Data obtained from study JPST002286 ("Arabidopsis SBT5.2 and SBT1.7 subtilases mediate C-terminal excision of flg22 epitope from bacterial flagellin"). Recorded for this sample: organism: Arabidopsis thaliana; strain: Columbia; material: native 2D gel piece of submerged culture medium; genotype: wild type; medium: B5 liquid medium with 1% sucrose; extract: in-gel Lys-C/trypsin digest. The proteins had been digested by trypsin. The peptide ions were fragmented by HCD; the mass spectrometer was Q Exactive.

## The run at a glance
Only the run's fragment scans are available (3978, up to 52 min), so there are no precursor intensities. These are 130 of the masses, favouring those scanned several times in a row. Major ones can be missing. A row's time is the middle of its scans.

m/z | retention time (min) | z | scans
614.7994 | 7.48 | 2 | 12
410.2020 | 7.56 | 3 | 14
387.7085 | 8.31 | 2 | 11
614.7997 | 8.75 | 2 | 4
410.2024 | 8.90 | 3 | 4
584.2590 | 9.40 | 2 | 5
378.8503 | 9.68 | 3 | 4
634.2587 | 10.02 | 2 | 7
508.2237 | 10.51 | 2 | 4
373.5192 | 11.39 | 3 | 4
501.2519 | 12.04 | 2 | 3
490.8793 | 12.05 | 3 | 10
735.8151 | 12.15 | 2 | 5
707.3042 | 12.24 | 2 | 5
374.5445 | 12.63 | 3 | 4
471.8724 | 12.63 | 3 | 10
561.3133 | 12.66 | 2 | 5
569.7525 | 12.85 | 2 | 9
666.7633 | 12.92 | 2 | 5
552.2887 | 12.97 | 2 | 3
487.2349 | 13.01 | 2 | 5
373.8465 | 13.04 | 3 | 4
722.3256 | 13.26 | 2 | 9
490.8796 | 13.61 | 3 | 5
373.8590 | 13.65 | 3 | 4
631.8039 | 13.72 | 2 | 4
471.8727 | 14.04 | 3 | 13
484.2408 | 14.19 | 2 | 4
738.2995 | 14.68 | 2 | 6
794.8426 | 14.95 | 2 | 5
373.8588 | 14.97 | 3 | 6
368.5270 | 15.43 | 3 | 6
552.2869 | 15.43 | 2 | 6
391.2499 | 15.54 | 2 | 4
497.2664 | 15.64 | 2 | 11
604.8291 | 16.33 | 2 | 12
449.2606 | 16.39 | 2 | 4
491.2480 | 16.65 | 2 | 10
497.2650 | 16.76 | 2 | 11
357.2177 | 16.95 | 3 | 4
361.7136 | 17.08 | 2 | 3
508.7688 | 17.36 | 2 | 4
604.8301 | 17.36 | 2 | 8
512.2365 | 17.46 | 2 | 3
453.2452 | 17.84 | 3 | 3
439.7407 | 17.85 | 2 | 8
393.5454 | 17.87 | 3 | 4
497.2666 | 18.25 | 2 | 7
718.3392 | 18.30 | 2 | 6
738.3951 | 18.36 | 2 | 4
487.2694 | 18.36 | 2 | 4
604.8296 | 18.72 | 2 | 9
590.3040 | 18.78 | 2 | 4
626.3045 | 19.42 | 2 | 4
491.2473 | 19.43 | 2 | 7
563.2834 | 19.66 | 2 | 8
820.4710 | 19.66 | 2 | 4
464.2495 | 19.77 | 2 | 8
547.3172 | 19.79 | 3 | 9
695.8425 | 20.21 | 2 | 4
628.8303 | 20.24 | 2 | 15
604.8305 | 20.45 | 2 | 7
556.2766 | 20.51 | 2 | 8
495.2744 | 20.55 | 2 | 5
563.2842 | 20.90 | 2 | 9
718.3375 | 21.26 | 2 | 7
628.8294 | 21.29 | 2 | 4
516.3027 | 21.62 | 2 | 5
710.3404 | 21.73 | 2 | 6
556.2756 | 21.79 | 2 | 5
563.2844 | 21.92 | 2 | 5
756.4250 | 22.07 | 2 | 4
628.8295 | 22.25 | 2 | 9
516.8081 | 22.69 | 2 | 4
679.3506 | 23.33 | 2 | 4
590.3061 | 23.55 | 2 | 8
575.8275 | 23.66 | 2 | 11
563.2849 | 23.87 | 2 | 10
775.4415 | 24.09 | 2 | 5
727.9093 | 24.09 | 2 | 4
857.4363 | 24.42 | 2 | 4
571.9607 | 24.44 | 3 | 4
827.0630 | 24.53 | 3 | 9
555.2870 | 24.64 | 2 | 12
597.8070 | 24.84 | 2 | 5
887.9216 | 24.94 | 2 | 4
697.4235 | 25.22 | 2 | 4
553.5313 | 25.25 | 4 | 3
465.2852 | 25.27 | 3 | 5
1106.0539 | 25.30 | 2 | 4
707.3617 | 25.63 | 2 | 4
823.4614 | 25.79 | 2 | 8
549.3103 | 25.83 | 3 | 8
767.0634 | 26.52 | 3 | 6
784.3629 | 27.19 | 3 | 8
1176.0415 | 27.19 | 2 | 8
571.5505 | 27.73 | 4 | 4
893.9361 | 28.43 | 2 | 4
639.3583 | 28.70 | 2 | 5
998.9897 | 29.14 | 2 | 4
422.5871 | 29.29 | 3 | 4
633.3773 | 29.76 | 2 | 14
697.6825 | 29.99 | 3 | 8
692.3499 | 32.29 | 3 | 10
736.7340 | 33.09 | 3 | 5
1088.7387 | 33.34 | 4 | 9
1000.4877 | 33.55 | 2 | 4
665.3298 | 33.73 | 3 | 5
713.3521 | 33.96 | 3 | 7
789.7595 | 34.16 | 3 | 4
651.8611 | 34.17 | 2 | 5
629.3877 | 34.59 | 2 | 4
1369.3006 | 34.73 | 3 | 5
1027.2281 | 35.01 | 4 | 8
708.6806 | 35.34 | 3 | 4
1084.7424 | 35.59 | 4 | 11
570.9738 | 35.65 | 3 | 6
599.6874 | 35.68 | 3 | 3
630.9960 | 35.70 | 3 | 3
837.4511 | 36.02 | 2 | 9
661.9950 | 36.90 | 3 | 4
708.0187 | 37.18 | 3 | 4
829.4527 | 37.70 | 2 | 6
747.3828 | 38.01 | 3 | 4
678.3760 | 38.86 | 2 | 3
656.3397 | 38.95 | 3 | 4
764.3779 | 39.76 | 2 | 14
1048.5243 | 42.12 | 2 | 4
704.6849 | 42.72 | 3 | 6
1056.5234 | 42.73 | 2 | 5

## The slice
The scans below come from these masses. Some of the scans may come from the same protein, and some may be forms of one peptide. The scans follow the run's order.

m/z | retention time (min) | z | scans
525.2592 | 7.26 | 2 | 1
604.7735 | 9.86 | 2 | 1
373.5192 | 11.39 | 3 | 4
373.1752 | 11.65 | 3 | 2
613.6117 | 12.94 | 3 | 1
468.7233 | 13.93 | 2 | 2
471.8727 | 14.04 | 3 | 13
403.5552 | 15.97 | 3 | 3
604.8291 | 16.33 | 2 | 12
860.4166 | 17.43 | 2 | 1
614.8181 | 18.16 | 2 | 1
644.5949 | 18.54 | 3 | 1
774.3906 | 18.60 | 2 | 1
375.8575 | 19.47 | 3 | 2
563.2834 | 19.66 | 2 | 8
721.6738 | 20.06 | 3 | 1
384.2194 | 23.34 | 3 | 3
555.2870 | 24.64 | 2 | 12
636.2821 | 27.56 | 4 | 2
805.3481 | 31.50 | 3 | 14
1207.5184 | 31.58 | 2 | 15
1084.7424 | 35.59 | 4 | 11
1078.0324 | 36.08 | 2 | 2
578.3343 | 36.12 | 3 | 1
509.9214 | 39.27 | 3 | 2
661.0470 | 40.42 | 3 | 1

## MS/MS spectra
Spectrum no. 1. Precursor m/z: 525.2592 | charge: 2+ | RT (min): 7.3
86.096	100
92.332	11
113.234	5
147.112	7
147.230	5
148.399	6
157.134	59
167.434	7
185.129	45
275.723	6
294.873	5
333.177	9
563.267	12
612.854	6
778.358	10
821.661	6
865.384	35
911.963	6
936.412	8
Suggested sequence: LASSQTEADK
Posterior probability: 0.99
Alternative assignments: nothing close
Protein: Glucan endo-1,3-beta-glucosidase, acidic isoform (BG2, P33157, Arabidopsis thaliana)
Explained peaks: 86.096 [imm. L/I], 157.134 [a2], 185.129 [b2], 865.384 [y8], 563.267 [y5], 778.358 [y7], 333.177 [y3], 147.112 [y1]

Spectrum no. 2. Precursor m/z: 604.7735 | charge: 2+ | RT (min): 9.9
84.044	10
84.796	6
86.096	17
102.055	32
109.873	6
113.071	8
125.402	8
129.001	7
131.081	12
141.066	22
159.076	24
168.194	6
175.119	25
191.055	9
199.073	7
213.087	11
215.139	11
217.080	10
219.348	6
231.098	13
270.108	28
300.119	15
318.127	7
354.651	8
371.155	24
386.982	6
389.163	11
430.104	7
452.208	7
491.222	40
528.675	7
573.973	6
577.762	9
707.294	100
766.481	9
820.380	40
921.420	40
Suggested sequence: ASETLTDNSDR
Posterior probability: 0.99
Alternative assignments: nothing close
Protein: Uncharacterized GPI-anchored protein At1g61900 (At1g61900, Q8GUI4, Arabidopsis thaliana)
Explained peaks: 707.294 [y6], 820.380 [y7], 491.222 [y4], 921.420 [y8], 102.055 [imm. E], 270.108 [b3-H2O], 175.119 [y1], 371.155 [b4-H2O], 159.076 [b2], 141.066 [b2-H2O], 86.096 [imm. L/I], 300.119 [internal SET-H2O], 231.098 [internal ET], 131.081 [a2], 213.087 [internal ET-H2O], 389.163 [b4], 215.139 [internal TL], 84.044 [imm. E-H2O], 217.080 [internal SE], 199.073 [internal SE-H2O], 452.208 [y8-H2O^2], 318.127 [internal SET]

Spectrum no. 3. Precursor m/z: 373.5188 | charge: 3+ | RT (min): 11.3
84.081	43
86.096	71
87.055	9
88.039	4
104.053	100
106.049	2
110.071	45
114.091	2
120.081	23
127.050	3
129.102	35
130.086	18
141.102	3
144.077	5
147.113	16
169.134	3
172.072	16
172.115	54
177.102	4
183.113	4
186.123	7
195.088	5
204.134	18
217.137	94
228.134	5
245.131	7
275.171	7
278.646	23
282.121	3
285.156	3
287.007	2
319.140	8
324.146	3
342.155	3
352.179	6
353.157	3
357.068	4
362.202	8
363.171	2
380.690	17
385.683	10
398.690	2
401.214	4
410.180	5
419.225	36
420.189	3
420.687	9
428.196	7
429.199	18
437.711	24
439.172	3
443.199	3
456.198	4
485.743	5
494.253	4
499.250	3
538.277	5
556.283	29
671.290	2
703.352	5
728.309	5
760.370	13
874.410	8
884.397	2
Suggested sequence: MINGFHGSAGK
Posterior probability: 0.99
Alternative assignments: nothing close
Protein: Jacalin-related lectin 9 (JAL9, F4IB95, Arabidopsis thaliana)
Explained peaks: 104.053 [imm. M], 217.137 [a2], 86.096 [imm. L/I], 110.071 [imm. H], 84.081 [imm. K-NH3], 419.225 [y5], 129.102 [y1-H2O], 556.283 [y6], 437.711 [y9^2], 120.081 [imm. F], 278.646 [y6^2], 429.199 [y9-NH3^2], 204.134 [y2], 130.086 [y1-NH3], 380.690 [y8^2], 147.113 [y1], 172.072 [internal NG], 760.370 [y8], 87.055 [imm. N], 319.140 [internal NGF], 362.202 [y4], 874.410 [y9], 186.123 [y2-H2O], 275.171 [y3], 245.131 [b2], 352.179 [y7^2], 195.088 [internal HG], 144.077 [internal NG-CO], 228.134 [internal IN], 485.743 [y10-NH3^2], 538.277 [y6-H2O], 703.352 [y7], 494.253 [y10^2], 456.198 [internal NGFH], 401.214 [y5-H2O], 342.155 [internal GFH], 353.157 [internal HGSA], 285.156 [internal ING], 282.121 [internal HGS]

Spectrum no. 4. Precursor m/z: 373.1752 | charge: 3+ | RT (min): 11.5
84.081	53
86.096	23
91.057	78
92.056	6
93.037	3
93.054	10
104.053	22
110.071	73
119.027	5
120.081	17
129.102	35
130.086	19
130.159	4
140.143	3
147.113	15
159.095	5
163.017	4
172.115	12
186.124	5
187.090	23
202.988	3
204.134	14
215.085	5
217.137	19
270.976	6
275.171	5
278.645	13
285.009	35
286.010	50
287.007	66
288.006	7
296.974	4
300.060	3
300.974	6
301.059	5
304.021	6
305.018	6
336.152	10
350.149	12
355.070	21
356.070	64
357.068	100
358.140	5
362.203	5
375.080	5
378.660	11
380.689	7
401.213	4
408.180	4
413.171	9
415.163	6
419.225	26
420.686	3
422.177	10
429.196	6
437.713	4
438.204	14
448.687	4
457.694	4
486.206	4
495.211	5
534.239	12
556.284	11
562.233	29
Relative to scan 3, this peptide measures about 1.03 Da lighter. Recurring here: scan 3's y1, y2, y3, y4, y5, y6, y6^2 and y8^2.
Suggested sequence: M[Oxidation]IN[Ammonia-loss]GFHGSAGK
Posterior probability: 0.70
Alternative assignments: something unlisted - 0.30
Protein: Jacalin-related lectin 9 (JAL9, F4IB95, Arabidopsis thaliana), if the peptide is right
Explained peaks: 110.071 [imm. H], 84.081 [imm. K-NH3], 129.102 [y1-H2O], 562.233 [b5], 419.225 [y5], 86.096 [imm. L/I], 104.053 [imm. M], 130.086 [y1-NH3], 120.081 [imm. F], 147.113 [y1], 204.134 [y2], 278.645 [y6^2], 350.149 [b6^2], 534.239 [a5], 556.284 [y6], 378.660 [b7^2], 422.177 [b8^2], 413.171 [b8-H2O^2], 380.689 [y8^2], 415.163 [b4], 429.196 [y9^2], 186.124 [y2-H2O], 362.203 [y4], 358.140 [b3], 275.171 [y3], 486.206 [b10^2], 401.213 [y5-H2O], 448.687 [b9-H2O^2], 457.694 [b9^2], 420.686 [y9-NH3^2]

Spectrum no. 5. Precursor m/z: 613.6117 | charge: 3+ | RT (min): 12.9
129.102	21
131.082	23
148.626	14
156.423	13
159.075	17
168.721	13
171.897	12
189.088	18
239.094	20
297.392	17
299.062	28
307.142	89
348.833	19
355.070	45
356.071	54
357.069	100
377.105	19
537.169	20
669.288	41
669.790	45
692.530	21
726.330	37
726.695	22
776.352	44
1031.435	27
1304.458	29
Suggested sequence: ASETLTDNSDRINDC[Carbamidomethyl]K
Posterior probability: 0.90
Alternative assignments: nothing close
Protein: Uncharacterized GPI-anchored protein At1g61900 (At1g61900, Q8GUI4, Arabidopsis thaliana)
Explained peaks: 307.142 [y2], 669.790 [y11^2 M+1], 776.352 [y13^2], 669.288 [y11^2], 131.082 [a2], 129.102 [y1-H2O], 159.075 [b2]

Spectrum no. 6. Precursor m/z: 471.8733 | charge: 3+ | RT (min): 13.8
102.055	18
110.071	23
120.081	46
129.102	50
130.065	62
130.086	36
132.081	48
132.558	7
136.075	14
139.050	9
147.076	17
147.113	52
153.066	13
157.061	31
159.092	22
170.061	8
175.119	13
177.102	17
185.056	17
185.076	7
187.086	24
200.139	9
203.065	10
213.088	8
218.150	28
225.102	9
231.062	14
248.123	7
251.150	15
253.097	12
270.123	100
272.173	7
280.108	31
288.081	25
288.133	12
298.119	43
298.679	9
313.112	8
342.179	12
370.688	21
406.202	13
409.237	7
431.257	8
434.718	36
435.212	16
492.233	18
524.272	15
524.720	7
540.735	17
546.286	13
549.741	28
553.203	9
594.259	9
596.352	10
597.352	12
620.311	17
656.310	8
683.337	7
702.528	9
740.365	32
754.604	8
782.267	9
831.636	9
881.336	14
Suggested sequence: EWDDGAGHDNVAK
Posterior probability: 0.99
Alternative assignments: nothing close
Protein: Jacalin-related lectin 9 (JAL9, F4IB95, Arabidopsis thaliana)
Explained peaks: 147.113 [y1], 129.102 [y1-H2O], 298.119 [b2-H2O], 434.718 [y9^2], 130.086 [y1-NH3], 740.365 [y7], 549.741 [y11^2], 218.150 [y2], 288.081 [internal DDG], 110.071 [imm. H], 159.092 [imm. W], 370.688 [y7^2], 102.055 [a1], 492.233 [y10^2], 540.735 [y11-H2O^2], 406.202 [y8^2], 546.286 [y5], 342.179 [y6^2], 288.133 [a2], 200.139 [y2-H2O], 431.257 [y4], 683.337 [y6]

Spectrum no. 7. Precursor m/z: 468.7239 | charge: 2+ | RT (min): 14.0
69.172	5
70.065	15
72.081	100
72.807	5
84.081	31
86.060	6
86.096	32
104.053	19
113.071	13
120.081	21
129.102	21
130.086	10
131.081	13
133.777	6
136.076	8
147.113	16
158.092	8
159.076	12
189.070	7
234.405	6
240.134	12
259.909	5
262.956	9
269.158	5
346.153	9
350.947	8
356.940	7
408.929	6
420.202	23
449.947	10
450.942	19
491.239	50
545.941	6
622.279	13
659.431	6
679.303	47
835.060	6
Suggested sequence: GTVGMAGMGR
Posterior probability: 0.99
Alternative assignments: nothing close
Protein: hypothetical protein (AT9943_LOCUS200, A0A7G2DS41, Arabidopsis thaliana)
Explained peaks: 72.081 [imm. V], 491.239 [y5], 679.303 [y7], 420.202 [y4], 104.053 [imm. M], 131.081 [a2], 622.279 [y6], 159.076 [b2], 240.134 [b3-H2O], 346.153 [y3-NH3], 158.092 [y1-NH3], 189.070 [internal GM]

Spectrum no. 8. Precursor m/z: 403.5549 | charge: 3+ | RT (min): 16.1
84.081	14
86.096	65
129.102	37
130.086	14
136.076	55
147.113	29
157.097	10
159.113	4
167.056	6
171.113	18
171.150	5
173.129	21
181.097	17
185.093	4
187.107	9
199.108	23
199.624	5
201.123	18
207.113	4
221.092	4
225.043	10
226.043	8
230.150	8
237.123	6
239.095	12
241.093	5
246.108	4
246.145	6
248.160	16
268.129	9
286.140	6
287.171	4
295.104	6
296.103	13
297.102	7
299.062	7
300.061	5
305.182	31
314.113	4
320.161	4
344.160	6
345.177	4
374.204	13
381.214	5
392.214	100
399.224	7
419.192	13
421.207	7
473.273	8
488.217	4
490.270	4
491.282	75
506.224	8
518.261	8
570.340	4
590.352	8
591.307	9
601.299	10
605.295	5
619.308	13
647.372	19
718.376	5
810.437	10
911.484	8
Suggested sequence: ISPTYGVVSGTK
Posterior probability: 0.99
Alternative assignments: nothing close
Protein: Jacalin-related lectin 9 (JAL9, F4IB95, Arabidopsis thaliana)
Explained peaks: 392.214 [y4], 491.282 [y5], 86.096 [imm. L/I], 136.076 [imm. Y], 129.102 [y1-H2O], 305.182 [y3], 147.113 [y1], 199.108 [internal PT], 173.129 [a2], 647.372 [y7], 171.113 [internal PT-CO], 201.123 [b2], 181.097 [internal PT-H2O], 248.160 [y2], 84.081 [imm. K-NH3], 130.086 [y1-NH3], 619.308 [b6], 419.192 [internal PTYG], 374.204 [y4-H2O], 810.437 [y8], 601.299 [b6-H2O], 157.097 [internal GV], 268.129 [internal SPT-H2O], 187.107 [internal VS], 230.150 [y2-H2O], 518.261 [internal PTYGV], 911.484 [y9], 473.273 [y5-H2O], 590.352 [y6], 399.224 [b4], 421.207 [internal TYGV], 246.145 [y5^2], 286.140 [internal SPT], 718.376 [b7], 381.214 [b4-H2O], 185.093 [internal SP], 221.092 [internal YG], 159.113 [internal VS-CO], 345.177 [internal VSGT], 320.161 [internal YGV], 246.108 [internal SGT], 287.171 [y3-H2O]

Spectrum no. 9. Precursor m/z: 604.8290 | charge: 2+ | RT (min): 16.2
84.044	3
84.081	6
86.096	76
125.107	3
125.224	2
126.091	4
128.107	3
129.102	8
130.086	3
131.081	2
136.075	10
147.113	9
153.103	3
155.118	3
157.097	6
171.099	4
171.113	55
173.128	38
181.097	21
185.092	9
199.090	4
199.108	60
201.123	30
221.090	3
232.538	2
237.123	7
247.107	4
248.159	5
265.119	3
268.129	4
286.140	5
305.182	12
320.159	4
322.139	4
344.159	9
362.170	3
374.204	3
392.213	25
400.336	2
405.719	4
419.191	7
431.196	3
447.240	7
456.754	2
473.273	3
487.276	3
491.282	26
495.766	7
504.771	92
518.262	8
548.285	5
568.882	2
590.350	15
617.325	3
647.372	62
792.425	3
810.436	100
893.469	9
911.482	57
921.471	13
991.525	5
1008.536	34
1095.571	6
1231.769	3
Same neutral mass as scan 8, in a different charge state and at about the same time. Shared peaks include scan 8's y2, y3, y4, y5, y6, y7, y8 and y9.
Suggested sequence: ISPTYGVVSGTK
Posterior probability: 0.99
Alternative assignments: nothing close
Protein: Jacalin-related lectin 9 (JAL9, F4IB95, Arabidopsis thaliana)
Explained peaks: 810.436 [y8], 504.771 [y10^2], 86.096 [imm. L/I], 647.372 [y7], 199.108 [internal PT], 911.482 [y9], 171.113 [internal PT-CO], 173.128 [a2], 1008.536 [y10], 201.123 [b2], 491.282 [y5], 392.213 [y4], 181.097 [internal PT-H2O], 590.350 [y6], 305.182 [y3], 136.075 [imm. Y], 147.113 [y1], 344.159 [internal PTY-H2O], 893.469 [y9-H2O], 185.092 [internal SP], 518.262 [internal PTYGV], 129.102 [y1-H2O], 237.123 [internal TY-CO], 419.191 [internal PTYG], 447.240 [y9-H2O^2], 495.766 [y10-H2O^2], 157.097 [internal GV], 1095.571 [y11], 84.081 [imm. K-NH3], 248.159 [y2], 286.140 [internal SPT], 548.285 [y11^2], 320.159 [internal YGV], 247.107 [internal TY-H2O], 322.139 [internal TYG], 268.129 [internal SPT-H2O], 405.719 [y8^2], 792.425 [y8-H2O], 130.086 [y1-NH3], 374.204 [y4-H2O], 617.325 [internal PTYGVV], 265.119 [internal TY], 473.273 [y5-H2O], 362.170 [internal PTY], 221.090 [internal YG]

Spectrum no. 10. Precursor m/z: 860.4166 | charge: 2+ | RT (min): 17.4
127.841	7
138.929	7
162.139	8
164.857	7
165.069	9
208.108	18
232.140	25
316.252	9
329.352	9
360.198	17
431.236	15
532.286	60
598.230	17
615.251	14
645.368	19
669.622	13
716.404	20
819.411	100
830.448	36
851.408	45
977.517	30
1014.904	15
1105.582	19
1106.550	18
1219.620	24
Suggested sequence: QPM[Oxidation]QNQFNAITAQGR
Posterior probability: 0.99
Alternative assignments: nothing close
Protein: Probable pectinesterase/pectinesterase inhibitor 41 (PME41, Q8RXK7, Arabidopsis thaliana)
Explained peaks: 532.286 [y5], 851.408 [precursor-H2O^2], 830.448 [y8], 977.517 [y9], 232.140 [y2], 1219.620 [y11], 716.404 [y7], 645.368 [y6], 1105.582 [y10], 208.108 [b2-H2O], 598.230 [b5-NH3], 360.198 [y3], 431.236 [y4], 615.251 [b5]

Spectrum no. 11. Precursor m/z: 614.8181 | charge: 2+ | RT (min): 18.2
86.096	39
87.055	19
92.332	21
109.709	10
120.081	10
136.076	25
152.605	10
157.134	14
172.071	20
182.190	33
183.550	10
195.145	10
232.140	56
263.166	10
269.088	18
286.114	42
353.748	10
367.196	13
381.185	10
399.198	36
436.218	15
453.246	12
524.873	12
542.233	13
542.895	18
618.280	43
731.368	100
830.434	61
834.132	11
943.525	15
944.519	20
Suggested sequence: NGNLVLAEADGR
Posterior probability: 0.99
Alternative assignments: nothing close
Protein: EP1-like glycoprotein 2 (At1g78830, Q9ZVA2, Arabidopsis thaliana)
Explained peaks: 731.368 [y7], 830.434 [y8], 232.140 [y2], 618.280 [y6], 286.114 [b3], 86.096 [imm. L/I], 399.198 [b4], 172.071 [b2], 87.055 [a1], 269.088 [b3-NH3], 943.525 [y9], 381.185 [b4-H2O]

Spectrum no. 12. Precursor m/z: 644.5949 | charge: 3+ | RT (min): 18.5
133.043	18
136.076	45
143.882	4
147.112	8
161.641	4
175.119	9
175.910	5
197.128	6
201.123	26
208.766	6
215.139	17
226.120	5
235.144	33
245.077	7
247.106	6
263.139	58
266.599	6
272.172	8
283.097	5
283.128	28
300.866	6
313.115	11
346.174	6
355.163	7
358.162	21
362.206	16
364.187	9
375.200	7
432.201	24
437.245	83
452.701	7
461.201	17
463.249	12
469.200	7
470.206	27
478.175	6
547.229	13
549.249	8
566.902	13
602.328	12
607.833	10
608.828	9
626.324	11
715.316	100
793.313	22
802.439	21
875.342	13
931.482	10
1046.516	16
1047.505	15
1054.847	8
Suggested sequence: SPC[Carbamidomethyl]YGVEYTC[Carbamidomethyl]PADC[Carbamidomethyl]PR
Posterior probability: 0.90
Alternative assignments: nothing close
Protein: Uncharacterized protein (Q9LT74, Arabidopsis thaliana)
Explained peaks: 715.316 [y6], 136.076 [imm. Y], 432.201 [y3], 793.313 [b7], 358.162 [y6^2], 133.043 [imm. C(cam)], 547.229 [y4], 875.342 [y7], 175.119 [y1], 272.172 [y2], 478.175 [internal PC[Carbamidomethyl]YG]

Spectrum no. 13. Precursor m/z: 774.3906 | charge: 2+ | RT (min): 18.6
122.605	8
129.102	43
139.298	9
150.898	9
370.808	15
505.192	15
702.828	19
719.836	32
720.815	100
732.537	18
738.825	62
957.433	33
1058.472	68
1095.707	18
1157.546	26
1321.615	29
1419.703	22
Suggested sequence: KVYVTYMNTC[Carbamidomethyl]IR
Posterior probability: 0.90
Alternative assignments: nothing close
Protein: Jacalin-related lectin 9 (JAL9, F4IB95, Arabidopsis thaliana)
Explained peaks: 1058.472 [y8], 957.433 [y7], 1157.546 [y9], 1419.703 [y11]

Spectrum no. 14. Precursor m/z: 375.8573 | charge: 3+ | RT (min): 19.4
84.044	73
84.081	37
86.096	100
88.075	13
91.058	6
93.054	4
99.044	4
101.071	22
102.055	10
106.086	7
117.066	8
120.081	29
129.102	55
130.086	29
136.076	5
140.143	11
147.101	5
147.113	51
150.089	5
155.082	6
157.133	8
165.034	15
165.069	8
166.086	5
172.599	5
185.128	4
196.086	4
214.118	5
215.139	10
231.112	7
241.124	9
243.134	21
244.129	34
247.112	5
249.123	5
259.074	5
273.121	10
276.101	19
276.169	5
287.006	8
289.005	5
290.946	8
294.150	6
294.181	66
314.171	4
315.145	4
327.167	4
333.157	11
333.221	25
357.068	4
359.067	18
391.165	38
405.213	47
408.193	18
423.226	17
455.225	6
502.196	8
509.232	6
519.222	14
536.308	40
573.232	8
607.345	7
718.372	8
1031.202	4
Suggested sequence: SGVM[Oxidation]QALEFK
Posterior probability: 0.99
Alternative assignments: nothing close
Protein: Jacalin-related lectin 9 (JAL9, F4IB95, Arabidopsis thaliana)
Explained peaks: 86.096 [imm. L/I], 84.044 [imm. E-H2O], 294.181 [y2], 129.102 [y1-H2O], 147.113 [y1], 405.213 [y3-H2O], 536.308 [y4], 391.165 [b4], 84.081 [imm. K-NH3], 244.129 [b3], 120.081 [imm. F], 130.086 [y1-NH3], 101.071 [imm. Q], 243.134 [internal LE], 276.101 [internal M[Oxidation]Q], 423.226 [y3], 519.222 [b5], 102.055 [imm. E], 215.139 [internal LE-CO], 718.372 [y6-NH3], 573.232 [b6-NH3], 157.133 [internal AL-CO], 117.066 [a2], 502.196 [b5-NH3], 607.345 [y5], 455.225 [b5-CH4SO], 276.169 [y2-H2O], 247.112 [internal VM[Oxidation]], 327.167 [b4-CH4SO], 185.128 [internal AL], 314.171 [internal ALE]

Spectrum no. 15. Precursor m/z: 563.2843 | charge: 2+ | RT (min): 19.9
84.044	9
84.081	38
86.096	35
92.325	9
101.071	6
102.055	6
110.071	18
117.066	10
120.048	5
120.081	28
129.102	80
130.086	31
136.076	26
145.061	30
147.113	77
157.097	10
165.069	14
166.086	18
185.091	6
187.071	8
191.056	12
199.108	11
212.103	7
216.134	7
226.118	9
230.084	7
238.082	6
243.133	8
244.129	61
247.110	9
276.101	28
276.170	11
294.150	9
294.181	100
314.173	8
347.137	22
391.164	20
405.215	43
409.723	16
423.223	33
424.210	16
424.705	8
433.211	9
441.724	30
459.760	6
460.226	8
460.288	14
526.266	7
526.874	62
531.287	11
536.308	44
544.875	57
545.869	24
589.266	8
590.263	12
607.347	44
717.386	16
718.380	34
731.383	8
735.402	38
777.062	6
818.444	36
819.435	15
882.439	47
The same neutral mass as scan 14, in a different charge state and at about the same time. Shared peaks include that scan's b3, b4, y1, y2, y3, y4 and y5.
Suggested sequence: SGVM[Oxidation]QALEFK
Posterior probability: 0.99
Alternative assignments: nothing close
Protein: Jacalin-related lectin 9 (JAL9, F4IB95, Arabidopsis thaliana)
Explained peaks: 294.181 [y2], 129.102 [y1-H2O], 147.113 [y1], 244.129 [b3], 882.439 [y7], 536.308 [y4], 607.347 [y5], 405.215 [y3-H2O], 84.081 [imm. K-NH3], 735.402 [y6], 818.444 [y7-CH4SO], 86.096 [imm. L/I], 718.380 [y6-NH3], 423.223 [y3], 130.086 [y1-NH3], 441.724 [y7^2], 145.061 [b2], 276.101 [internal M[Oxidation]Q], 120.081 [imm. F], 347.137 [internal M[Oxidation]QA], 391.164 [b4], 717.386 [y6-H2O], 409.723 [y7-CH4SO^2], 590.263 [b6], 276.170 [y2-H2O], 531.287 [precursor-CH4SO^2], 157.097 [internal GV], 117.066 [a2], 226.118 [b3-H2O], 433.211 [y7-NH3^2], 84.044 [imm. E-H2O], 247.110 [internal VM[Oxidation]], 243.133 [internal LE], 314.173 [internal ALE], 216.134 [a3], 526.266 [b6-CH4SO], 101.071 [imm. Q], 102.055 [imm. E]

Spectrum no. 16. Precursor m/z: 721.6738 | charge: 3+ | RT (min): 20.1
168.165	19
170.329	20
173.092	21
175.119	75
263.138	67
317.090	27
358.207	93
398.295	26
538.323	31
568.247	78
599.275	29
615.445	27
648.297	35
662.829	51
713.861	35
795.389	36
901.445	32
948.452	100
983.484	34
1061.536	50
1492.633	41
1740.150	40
Suggested sequence: ATGDQTYLDHLTQASNSGGAR
Posterior probability: 0.90
Alternative assignments: nothing close
Protein: Endoglucanase 15 (At2g44570, O80497, Arabidopsis thaliana)
Explained peaks: 948.452 [y10], 175.119 [y1], 1061.536 [y11], 795.389 [y15^2], 713.861 [y14^2], 648.297 [y7], 599.275 [b11-H2O^2], 173.092 [b2]

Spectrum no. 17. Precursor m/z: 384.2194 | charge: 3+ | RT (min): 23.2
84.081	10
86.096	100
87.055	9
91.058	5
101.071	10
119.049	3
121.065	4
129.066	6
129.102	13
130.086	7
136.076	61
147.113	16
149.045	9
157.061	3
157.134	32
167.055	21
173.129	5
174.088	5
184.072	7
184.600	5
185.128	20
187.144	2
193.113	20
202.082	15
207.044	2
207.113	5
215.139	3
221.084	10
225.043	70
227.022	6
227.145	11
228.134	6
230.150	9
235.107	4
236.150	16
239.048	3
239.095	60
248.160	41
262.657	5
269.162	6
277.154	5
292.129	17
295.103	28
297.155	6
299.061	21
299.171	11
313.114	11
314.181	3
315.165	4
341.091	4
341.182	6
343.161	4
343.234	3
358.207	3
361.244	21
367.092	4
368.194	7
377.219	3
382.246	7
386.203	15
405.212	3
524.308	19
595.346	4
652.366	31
Suggested sequence: ALNSIGAYLTK
Posterior probability: 0.99
Alternative assignments: nothing close
Protein: Jacalin-related lectin 9 (JAL9, F4IB95, Arabidopsis thaliana)
Explained peaks: 86.096 [imm. L/I], 136.076 [imm. Y], 248.160 [y2], 157.134 [a2], 652.366 [y6], 361.244 [y3], 185.128 [b2], 524.308 [y4], 292.129 [internal GAY], 147.113 [y1], 202.082 [internal NS], 386.203 [b4], 129.102 [y1-H2O], 299.171 [b3], 84.081 [imm. K-NH3], 101.071 [internal GA-CO], 230.150 [y2-H2O], 87.055 [imm. N], 368.194 [b4-H2O], 130.086 [y1-NH3], 184.072 [internal NS-H2O], 297.155 [internal LNS-H2O], 228.134 [internal LN], 129.066 [internal GA], 174.088 [internal NS-CO], 277.154 [internal YL], 262.657 [y4^2], 207.113 [internal AY-CO], 235.107 [internal AY], 595.346 [y5], 315.165 [internal LNS], 405.212 [internal IGAY], 343.234 [y3-H2O], 358.207 [a4], 215.139 [internal LT], 187.144 [internal LT-CO]

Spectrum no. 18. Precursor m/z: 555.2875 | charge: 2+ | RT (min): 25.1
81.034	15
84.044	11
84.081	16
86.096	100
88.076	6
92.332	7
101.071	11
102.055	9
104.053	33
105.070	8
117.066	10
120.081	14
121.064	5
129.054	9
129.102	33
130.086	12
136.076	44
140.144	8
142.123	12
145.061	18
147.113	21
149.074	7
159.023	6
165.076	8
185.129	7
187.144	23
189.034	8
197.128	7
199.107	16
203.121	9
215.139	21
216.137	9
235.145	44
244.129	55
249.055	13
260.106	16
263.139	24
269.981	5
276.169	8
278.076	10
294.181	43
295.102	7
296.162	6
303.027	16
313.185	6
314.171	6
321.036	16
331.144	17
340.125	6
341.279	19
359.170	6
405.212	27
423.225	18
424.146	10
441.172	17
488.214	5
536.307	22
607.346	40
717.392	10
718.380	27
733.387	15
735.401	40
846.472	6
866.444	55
Relative to scan 14, the neutral mass is about 15.99 Da lighter. The peaks in common include that scan's b3, y1, y2, y3, y4 and y5.
Suggested sequence: SGVMQALEFK
Posterior probability: 0.99
Alternative assignments: nothing close
Protein: Jacalin-related lectin 9 (JAL9, F4IB95, Arabidopsis thaliana)
Explained peaks: 86.096 [imm. L/I], 866.444 [y7], 244.129 [b3], 294.181 [y2], 735.401 [y6], 607.346 [y5], 104.053 [imm. M], 129.102 [y1-H2O], 405.212 [y3-H2O], 718.380 [y6-NH3], 536.307 [y4], 147.113 [y1], 423.225 [y3], 145.061 [b2], 331.144 [internal MQA], 84.081 [imm. K-NH3], 260.106 [internal MQ], 120.081 [imm. F], 130.086 [y1-NH3], 101.071 [imm. Q], 84.044 [imm. E-H2O], 117.066 [a2], 717.392 [y6-H2O], 102.055 [imm. E], 216.137 [a3], 276.169 [y2-H2O], 185.129 [internal AL], 314.171 [internal ALE], 296.162 [internal ALE-H2O], 313.185 [internal QAL]

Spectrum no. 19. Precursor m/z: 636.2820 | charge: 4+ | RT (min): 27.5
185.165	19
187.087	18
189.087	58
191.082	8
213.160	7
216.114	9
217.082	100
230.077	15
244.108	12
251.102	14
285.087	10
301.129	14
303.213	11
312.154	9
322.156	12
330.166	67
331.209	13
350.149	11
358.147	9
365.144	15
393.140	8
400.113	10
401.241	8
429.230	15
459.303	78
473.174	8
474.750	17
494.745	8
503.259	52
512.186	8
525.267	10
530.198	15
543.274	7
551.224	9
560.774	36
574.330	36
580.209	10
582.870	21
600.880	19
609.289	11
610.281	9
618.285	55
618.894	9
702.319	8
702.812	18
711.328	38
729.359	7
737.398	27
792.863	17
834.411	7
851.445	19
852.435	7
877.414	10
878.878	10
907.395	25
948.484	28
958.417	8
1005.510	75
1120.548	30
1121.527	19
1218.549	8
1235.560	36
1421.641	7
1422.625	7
Suggested sequence: SELVGGWGGDYWDDGPNYDGVRK
Posterior probability: 0.90
Alternative assignments: nothing close
Protein: Jacalin-related lectin 9 (JAL9, F4IB95, Arabidopsis thaliana)
Explained peaks: 217.082 [b2], 459.303 [y4], 1005.510 [y9], 330.166 [b3], 189.087 [a2], 618.285 [y11^2], 503.259 [y9^2], 711.328 [y12^2], 1235.560 [y11], 574.330 [y5], 560.774 [y10^2], 1120.548 [y10], 948.484 [y8], 737.398 [y6], 907.395 [y16^2], 185.165 [internal LV-CO], 851.445 [y7], 702.812 [y12-NH3^2], 474.750 [y8^2], 792.863 [y13^2], 230.077 [internal GGD], 429.230 [b4], 301.129 [internal GGW], 244.108 [internal GW], 322.156 [internal YW-CO], 350.149 [internal YW], 303.213 [y2], 609.289 [y11-H2O^2], 878.878 [y15^2], 525.267 [b6-H2O], 216.114 [internal GW-CO], 312.154 [b3-H2O], 1218.549 [y11-NH3], 494.745 [y9-NH3^2], 702.319 [y12-H2O^2], 958.417 [b10], 401.241 [a4], 393.140 [internal NYD], 1421.641 [y12], 213.160 [internal LV], 729.359 [b7], 834.411 [y7-NH3], 543.274 [b6]

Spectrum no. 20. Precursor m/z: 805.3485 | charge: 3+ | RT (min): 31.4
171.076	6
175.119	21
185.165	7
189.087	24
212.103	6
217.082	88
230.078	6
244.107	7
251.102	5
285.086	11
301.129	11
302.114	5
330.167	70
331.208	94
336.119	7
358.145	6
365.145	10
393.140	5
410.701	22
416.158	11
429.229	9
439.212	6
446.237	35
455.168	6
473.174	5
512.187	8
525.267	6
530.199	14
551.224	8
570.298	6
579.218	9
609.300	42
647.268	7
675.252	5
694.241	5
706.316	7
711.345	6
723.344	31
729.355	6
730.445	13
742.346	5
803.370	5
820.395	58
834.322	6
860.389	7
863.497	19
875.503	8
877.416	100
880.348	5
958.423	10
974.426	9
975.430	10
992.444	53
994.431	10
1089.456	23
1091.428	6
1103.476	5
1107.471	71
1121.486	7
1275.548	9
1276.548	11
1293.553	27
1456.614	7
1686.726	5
Compared with scan 19, this peptide measures about 128.08 Da lighter. Recurring here: scan 19's b2, b3, b7 and b10. Moved by the same mass, divided by the ion's charge: that scan's y8 to 820.395 (y7 here), y9 to 877.416 (y8 here), y9^2 to 439.212 (y8^2 here), y11 to 1107.471 (y10 here), y12 to 1293.553 (y11 here).
Suggested sequence: SELVGGWGGDYWDDGPNYDGVR
Posterior probability: 0.99
Alternative assignments: nothing close
Protein: Jacalin-related lectin 9 (JAL9, F4IB95, Arabidopsis thaliana)
Explained peaks: 877.416 [y8], 331.208 [y3], 217.082 [b2], 1107.471 [y10], 330.167 [b3], 820.395 [y7], 992.444 [y9], 609.300 [y5], 446.237 [y4], 723.344 [y6], 1293.553 [y11], 189.087 [a2], 1089.456 [y10-H2O], 410.701 [y7^2], 175.119 [y1], 1276.548 [y11-H2O M+1], 301.129 [internal GGW], 416.158 [internal WGGD], 975.430 [y9-H2O M+1], 958.423 [b10], 1275.548 [y11-H2O], 974.426 [y9-H2O], 1456.614 [y12], 1121.486 [b11], 706.316 [y6-NH3], 860.389 [y8-NH3], 244.107 [internal GW], 336.119 [internal GDY], 711.345 [b7-H2O], 439.212 [y8^2], 729.355 [b7], 212.103 [internal PN], 525.267 [b6-H2O], 230.078 [internal GGD], 803.370 [y7-NH3], 393.140 [internal NYD], 302.114 [internal WD], 1103.476 [b11-H2O]

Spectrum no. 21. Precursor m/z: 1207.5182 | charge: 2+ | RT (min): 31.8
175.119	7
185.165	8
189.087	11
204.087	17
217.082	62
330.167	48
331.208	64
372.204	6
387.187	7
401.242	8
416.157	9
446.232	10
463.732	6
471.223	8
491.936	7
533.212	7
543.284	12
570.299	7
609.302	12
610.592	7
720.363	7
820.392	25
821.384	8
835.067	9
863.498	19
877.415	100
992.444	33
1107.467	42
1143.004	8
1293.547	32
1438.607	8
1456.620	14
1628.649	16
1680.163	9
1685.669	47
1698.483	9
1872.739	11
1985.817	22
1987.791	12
The same neutral mass as scan 20, in a different charge state and at about the same time. Shared peaks include scan 20's y4, y5, y7, y8, y9, y10, y11 and y12.
Suggested sequence: SELVGGWGGDYWDDGPNYDGVR
Posterior probability: 0.99
Alternative assignments: nothing close
Protein: Jacalin-related lectin 9 (JAL9, F4IB95, Arabidopsis thaliana)
Explained peaks: 877.415 [y8], 331.208 [y3], 217.082 [b2], 330.167 [b3], 1685.669 [y15], 1107.467 [y10], 992.444 [y9], 1293.547 [y11], 820.392 [y7], 1985.817 [y18], 1628.649 [y14], 1456.620 [y12], 609.302 [y5], 543.284 [b6], 189.087 [a2], 446.232 [y4], 416.157 [internal WGGD], 1438.607 [y12-H2O], 175.119 [y1]

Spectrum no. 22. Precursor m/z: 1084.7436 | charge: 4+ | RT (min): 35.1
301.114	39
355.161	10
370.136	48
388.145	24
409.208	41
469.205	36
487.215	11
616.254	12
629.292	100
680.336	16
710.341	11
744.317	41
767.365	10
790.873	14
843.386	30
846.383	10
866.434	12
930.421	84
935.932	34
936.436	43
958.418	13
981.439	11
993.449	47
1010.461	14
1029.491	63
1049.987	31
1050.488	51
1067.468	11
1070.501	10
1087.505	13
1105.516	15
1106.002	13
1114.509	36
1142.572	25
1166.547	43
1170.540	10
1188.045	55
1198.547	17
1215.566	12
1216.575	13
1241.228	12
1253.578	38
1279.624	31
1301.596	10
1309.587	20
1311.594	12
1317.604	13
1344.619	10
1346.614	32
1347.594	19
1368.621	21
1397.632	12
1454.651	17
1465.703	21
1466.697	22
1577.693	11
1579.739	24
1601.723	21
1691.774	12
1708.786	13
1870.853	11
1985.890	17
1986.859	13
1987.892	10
Suggested sequence: DGQSVEGSIHGVSGSGFTQMFEIDYQNGEHIVSVDGYFDK
Posterior probability: 0.99
Alternative assignments: nothing close
Protein: Jacalin-related lectin 9 (JAL9, F4IB95, Arabidopsis thaliana)
Explained peaks: 629.292 [y5], 930.421 [y8], 1029.491 [y9], 1188.045 [y20^2], 1050.488 [y18^2 M+1], 370.136 [b4-H2O], 993.449 [y17^2], 936.436 [y16^2 M+1], 1166.547 [b12], 409.208 [y3], 744.317 [y6], 301.114 [b3], 1253.578 [b13], 1114.509 [y19^2], 469.205 [b5-H2O], 935.932 [y16^2], 1049.987 [y18^2], 1279.624 [y11], 843.386 [y7], 1142.572 [y10], 1579.739 [y14], 388.145 [b4], 1466.697 [y13 M+1], 1465.703 [y13], 1601.723 [b17], 1454.651 [b16], 1985.890 [y17], 1105.516 [y19-H2O^2], 1010.461 [b10], 1106.002 [y19-NH3^2], 1317.604 [y22^2], 616.254 [b6], 1397.632 [b15], 1067.468 [b11], 487.215 [b5], 1870.853 [y16], 981.439 [b20^2]

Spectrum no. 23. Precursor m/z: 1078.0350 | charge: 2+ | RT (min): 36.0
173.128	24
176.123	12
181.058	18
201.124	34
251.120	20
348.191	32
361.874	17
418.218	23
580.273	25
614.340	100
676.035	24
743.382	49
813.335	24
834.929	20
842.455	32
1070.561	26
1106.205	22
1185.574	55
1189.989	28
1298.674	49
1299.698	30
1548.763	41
Suggested sequence: TVFMQSYIDEVVEPVGWR
Posterior probability: 0.99
Alternative assignments: nothing close
Protein: Probable pectinesterase/pectinesterase inhibitor 41 (PME41, Q8RXK7, Arabidopsis thaliana)
Explained peaks: 614.340 [y5], 1185.574 [y10], 743.382 [y6], 1298.674 [y11], 1548.763 [y13], 201.124 [b2], 348.191 [b3], 842.455 [y7], 1070.561 [y9], 173.128 [a2], 418.218 [y3]

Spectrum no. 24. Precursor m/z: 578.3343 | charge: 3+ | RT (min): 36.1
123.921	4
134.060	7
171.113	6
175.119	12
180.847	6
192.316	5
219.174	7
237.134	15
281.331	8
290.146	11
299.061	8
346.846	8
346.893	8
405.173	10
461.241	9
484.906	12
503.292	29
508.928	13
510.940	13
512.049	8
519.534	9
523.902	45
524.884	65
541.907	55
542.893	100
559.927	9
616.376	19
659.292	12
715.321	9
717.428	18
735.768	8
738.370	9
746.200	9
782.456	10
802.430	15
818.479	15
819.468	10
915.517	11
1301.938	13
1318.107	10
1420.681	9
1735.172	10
Suggested sequence: TPVYLLDITTLSQLR
Posterior probability: 0.99
Alternative assignments: nothing close
Protein: Protein trichome birefringence-like 37 (TBL37, O22960, Arabidopsis thaliana)
Explained peaks: 503.292 [y4], 616.376 [y5], 717.428 [y6], 818.479 [y7], 802.430 [b7], 175.119 [y1], 915.517 [b8], 461.241 [b4], 171.113 [a2]

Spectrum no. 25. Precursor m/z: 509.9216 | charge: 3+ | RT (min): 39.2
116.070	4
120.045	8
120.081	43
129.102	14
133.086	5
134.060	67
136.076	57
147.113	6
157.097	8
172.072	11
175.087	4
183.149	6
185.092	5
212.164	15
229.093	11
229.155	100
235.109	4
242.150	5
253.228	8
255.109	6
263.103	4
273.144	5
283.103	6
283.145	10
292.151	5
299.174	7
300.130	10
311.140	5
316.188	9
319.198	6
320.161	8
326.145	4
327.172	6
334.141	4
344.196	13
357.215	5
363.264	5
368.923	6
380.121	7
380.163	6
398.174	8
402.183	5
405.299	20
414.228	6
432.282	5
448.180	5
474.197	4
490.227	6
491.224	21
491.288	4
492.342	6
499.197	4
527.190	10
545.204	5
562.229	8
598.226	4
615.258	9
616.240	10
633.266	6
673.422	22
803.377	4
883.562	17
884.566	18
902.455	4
Suggested sequence: NGGAFDAIGVYFSPI
Posterior probability: 0.99
Alternative assignments: nothing close
Protein: Jacalin-related lectin 9 (JAL9, F4IB95, Arabidopsis thaliana)
Explained peaks: 229.155 [y2], 136.076 [imm. Y], 120.081 [imm. F], 229.093 [b3], 172.072 [b2], 300.130 [b4], 616.240 [b7-NH3], 316.188 [y3], 615.258 [b7-H2O], 562.229 [b6], 320.161 [internal GVY], 398.174 [internal YFS], 380.163 [internal YFS-H2O], 283.103 [b4-NH3], 633.266 [b7], 545.204 [b6-NH3], 242.150 [internal AIG], 803.377 [b9], 334.141 [internal AFD]

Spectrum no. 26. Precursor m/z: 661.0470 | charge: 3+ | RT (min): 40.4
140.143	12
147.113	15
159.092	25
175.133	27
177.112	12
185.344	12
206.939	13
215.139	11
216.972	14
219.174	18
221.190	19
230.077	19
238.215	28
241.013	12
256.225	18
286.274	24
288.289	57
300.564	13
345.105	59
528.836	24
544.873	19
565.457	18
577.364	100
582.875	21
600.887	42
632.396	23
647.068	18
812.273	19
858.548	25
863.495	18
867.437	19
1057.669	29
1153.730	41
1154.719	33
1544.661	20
Suggested sequence: DNDLTGIVPPTLLTLASLK
Posterior probability: 0.90
Alternative assignments: nothing close
Protein: Receptor-like kinase TMK4 (TMK4, Q9LK43, Arabidopsis thaliana)
Explained peaks: 577.364 [y11^2], 345.105 [b3], 1153.730 [y11], 528.836 [y10^2], 632.396 [y6], 230.077 [b2], 147.113 [y1]

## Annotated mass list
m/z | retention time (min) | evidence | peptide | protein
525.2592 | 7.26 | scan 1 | LASSQTEADK | BG2
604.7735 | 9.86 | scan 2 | ASETLTDNSDR | At1g61900
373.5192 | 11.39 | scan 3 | MINGFHGSAGK | JAL9
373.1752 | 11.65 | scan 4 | M[Oxidation]IN[Ammonia-loss]GFHGSAGK (uncertain) | JAL9, if the peptide is right
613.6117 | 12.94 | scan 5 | ASETLTDNSDRINDC[Carbamidomethyl]K | At1g61900
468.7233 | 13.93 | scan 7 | GTVGMAGMGR | hypothetical protein (A0A7G2DS41)
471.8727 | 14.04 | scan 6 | EWDDGAGHDNVAK | JAL9
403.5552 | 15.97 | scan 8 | ISPTYGVVSGTK | JAL9
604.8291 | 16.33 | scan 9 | ISPTYGVVSGTK | JAL9
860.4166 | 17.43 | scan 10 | QPM[Oxidation]QNQFNAITAQGR | PME41
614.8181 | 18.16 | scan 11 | NGNLVLAEADGR | At1g78830
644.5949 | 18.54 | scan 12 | SPC[Carbamidomethyl]YGVEYTC[Carbamidomethyl]PADC[Carbamidomethyl]PR | Uncharacterized protein (Q9LT74)
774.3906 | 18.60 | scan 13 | KVYVTYMNTC[Carbamidomethyl]IR | JAL9
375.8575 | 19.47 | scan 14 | SGVM[Oxidation]QALEFK | JAL9
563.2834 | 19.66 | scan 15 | SGVM[Oxidation]QALEFK | JAL9
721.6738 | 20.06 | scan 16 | ATGDQTYLDHLTQASNSGGAR | At2g44570
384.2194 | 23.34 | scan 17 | ALNSIGAYLTK | JAL9
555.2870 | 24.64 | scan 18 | SGVMQALEFK | JAL9
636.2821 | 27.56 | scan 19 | SELVGGWGGDYWDDGPNYDGVRK | JAL9
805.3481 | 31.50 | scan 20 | SELVGGWGGDYWDDGPNYDGVR | JAL9
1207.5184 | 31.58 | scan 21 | SELVGGWGGDYWDDGPNYDGVR | JAL9
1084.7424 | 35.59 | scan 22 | DGQSVEGSIHGVSGSGFTQMFEIDYQNGEHIVSVDGYFDK | JAL9
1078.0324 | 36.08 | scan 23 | TVFMQSYIDEVVEPVGWR | PME41
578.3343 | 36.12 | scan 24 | TPVYLLDITTLSQLR | TBL37
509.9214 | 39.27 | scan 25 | NGGAFDAIGVYFSPI | JAL9
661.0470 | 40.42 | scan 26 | DNDLTGIVPPTLLTLASLK | TMK4

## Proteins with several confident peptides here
- Scans 2 and 5: 2 peptides of Uncharacterized GPI-anchored protein At1g61900 (At1g61900, Q8GUI4, Arabidopsis thaliana). These scans cover residues 215-230 of its 433 residues.
- Scans 3, 6, 8, 9, 13, 14, 15, 17, 18, 19, 20, 21, 22 and 25: 10 peptides of Jacalin-related lectin 9 (JAL9, F4IB95, Arabidopsis thaliana). These scans cover residues 36-48, 68-117, 144-165, 171-204, 272-283 and 300-314 of its 314 residues. Scan 4 may belong here too.
- Scans 10 and 23: 2 peptides of Probable pectinesterase/pectinesterase inhibitor 41 (PME41, Q8RXK7, Arabidopsis thaliana). These scans cover residues 429-443 and 486-503 of its 573 residues.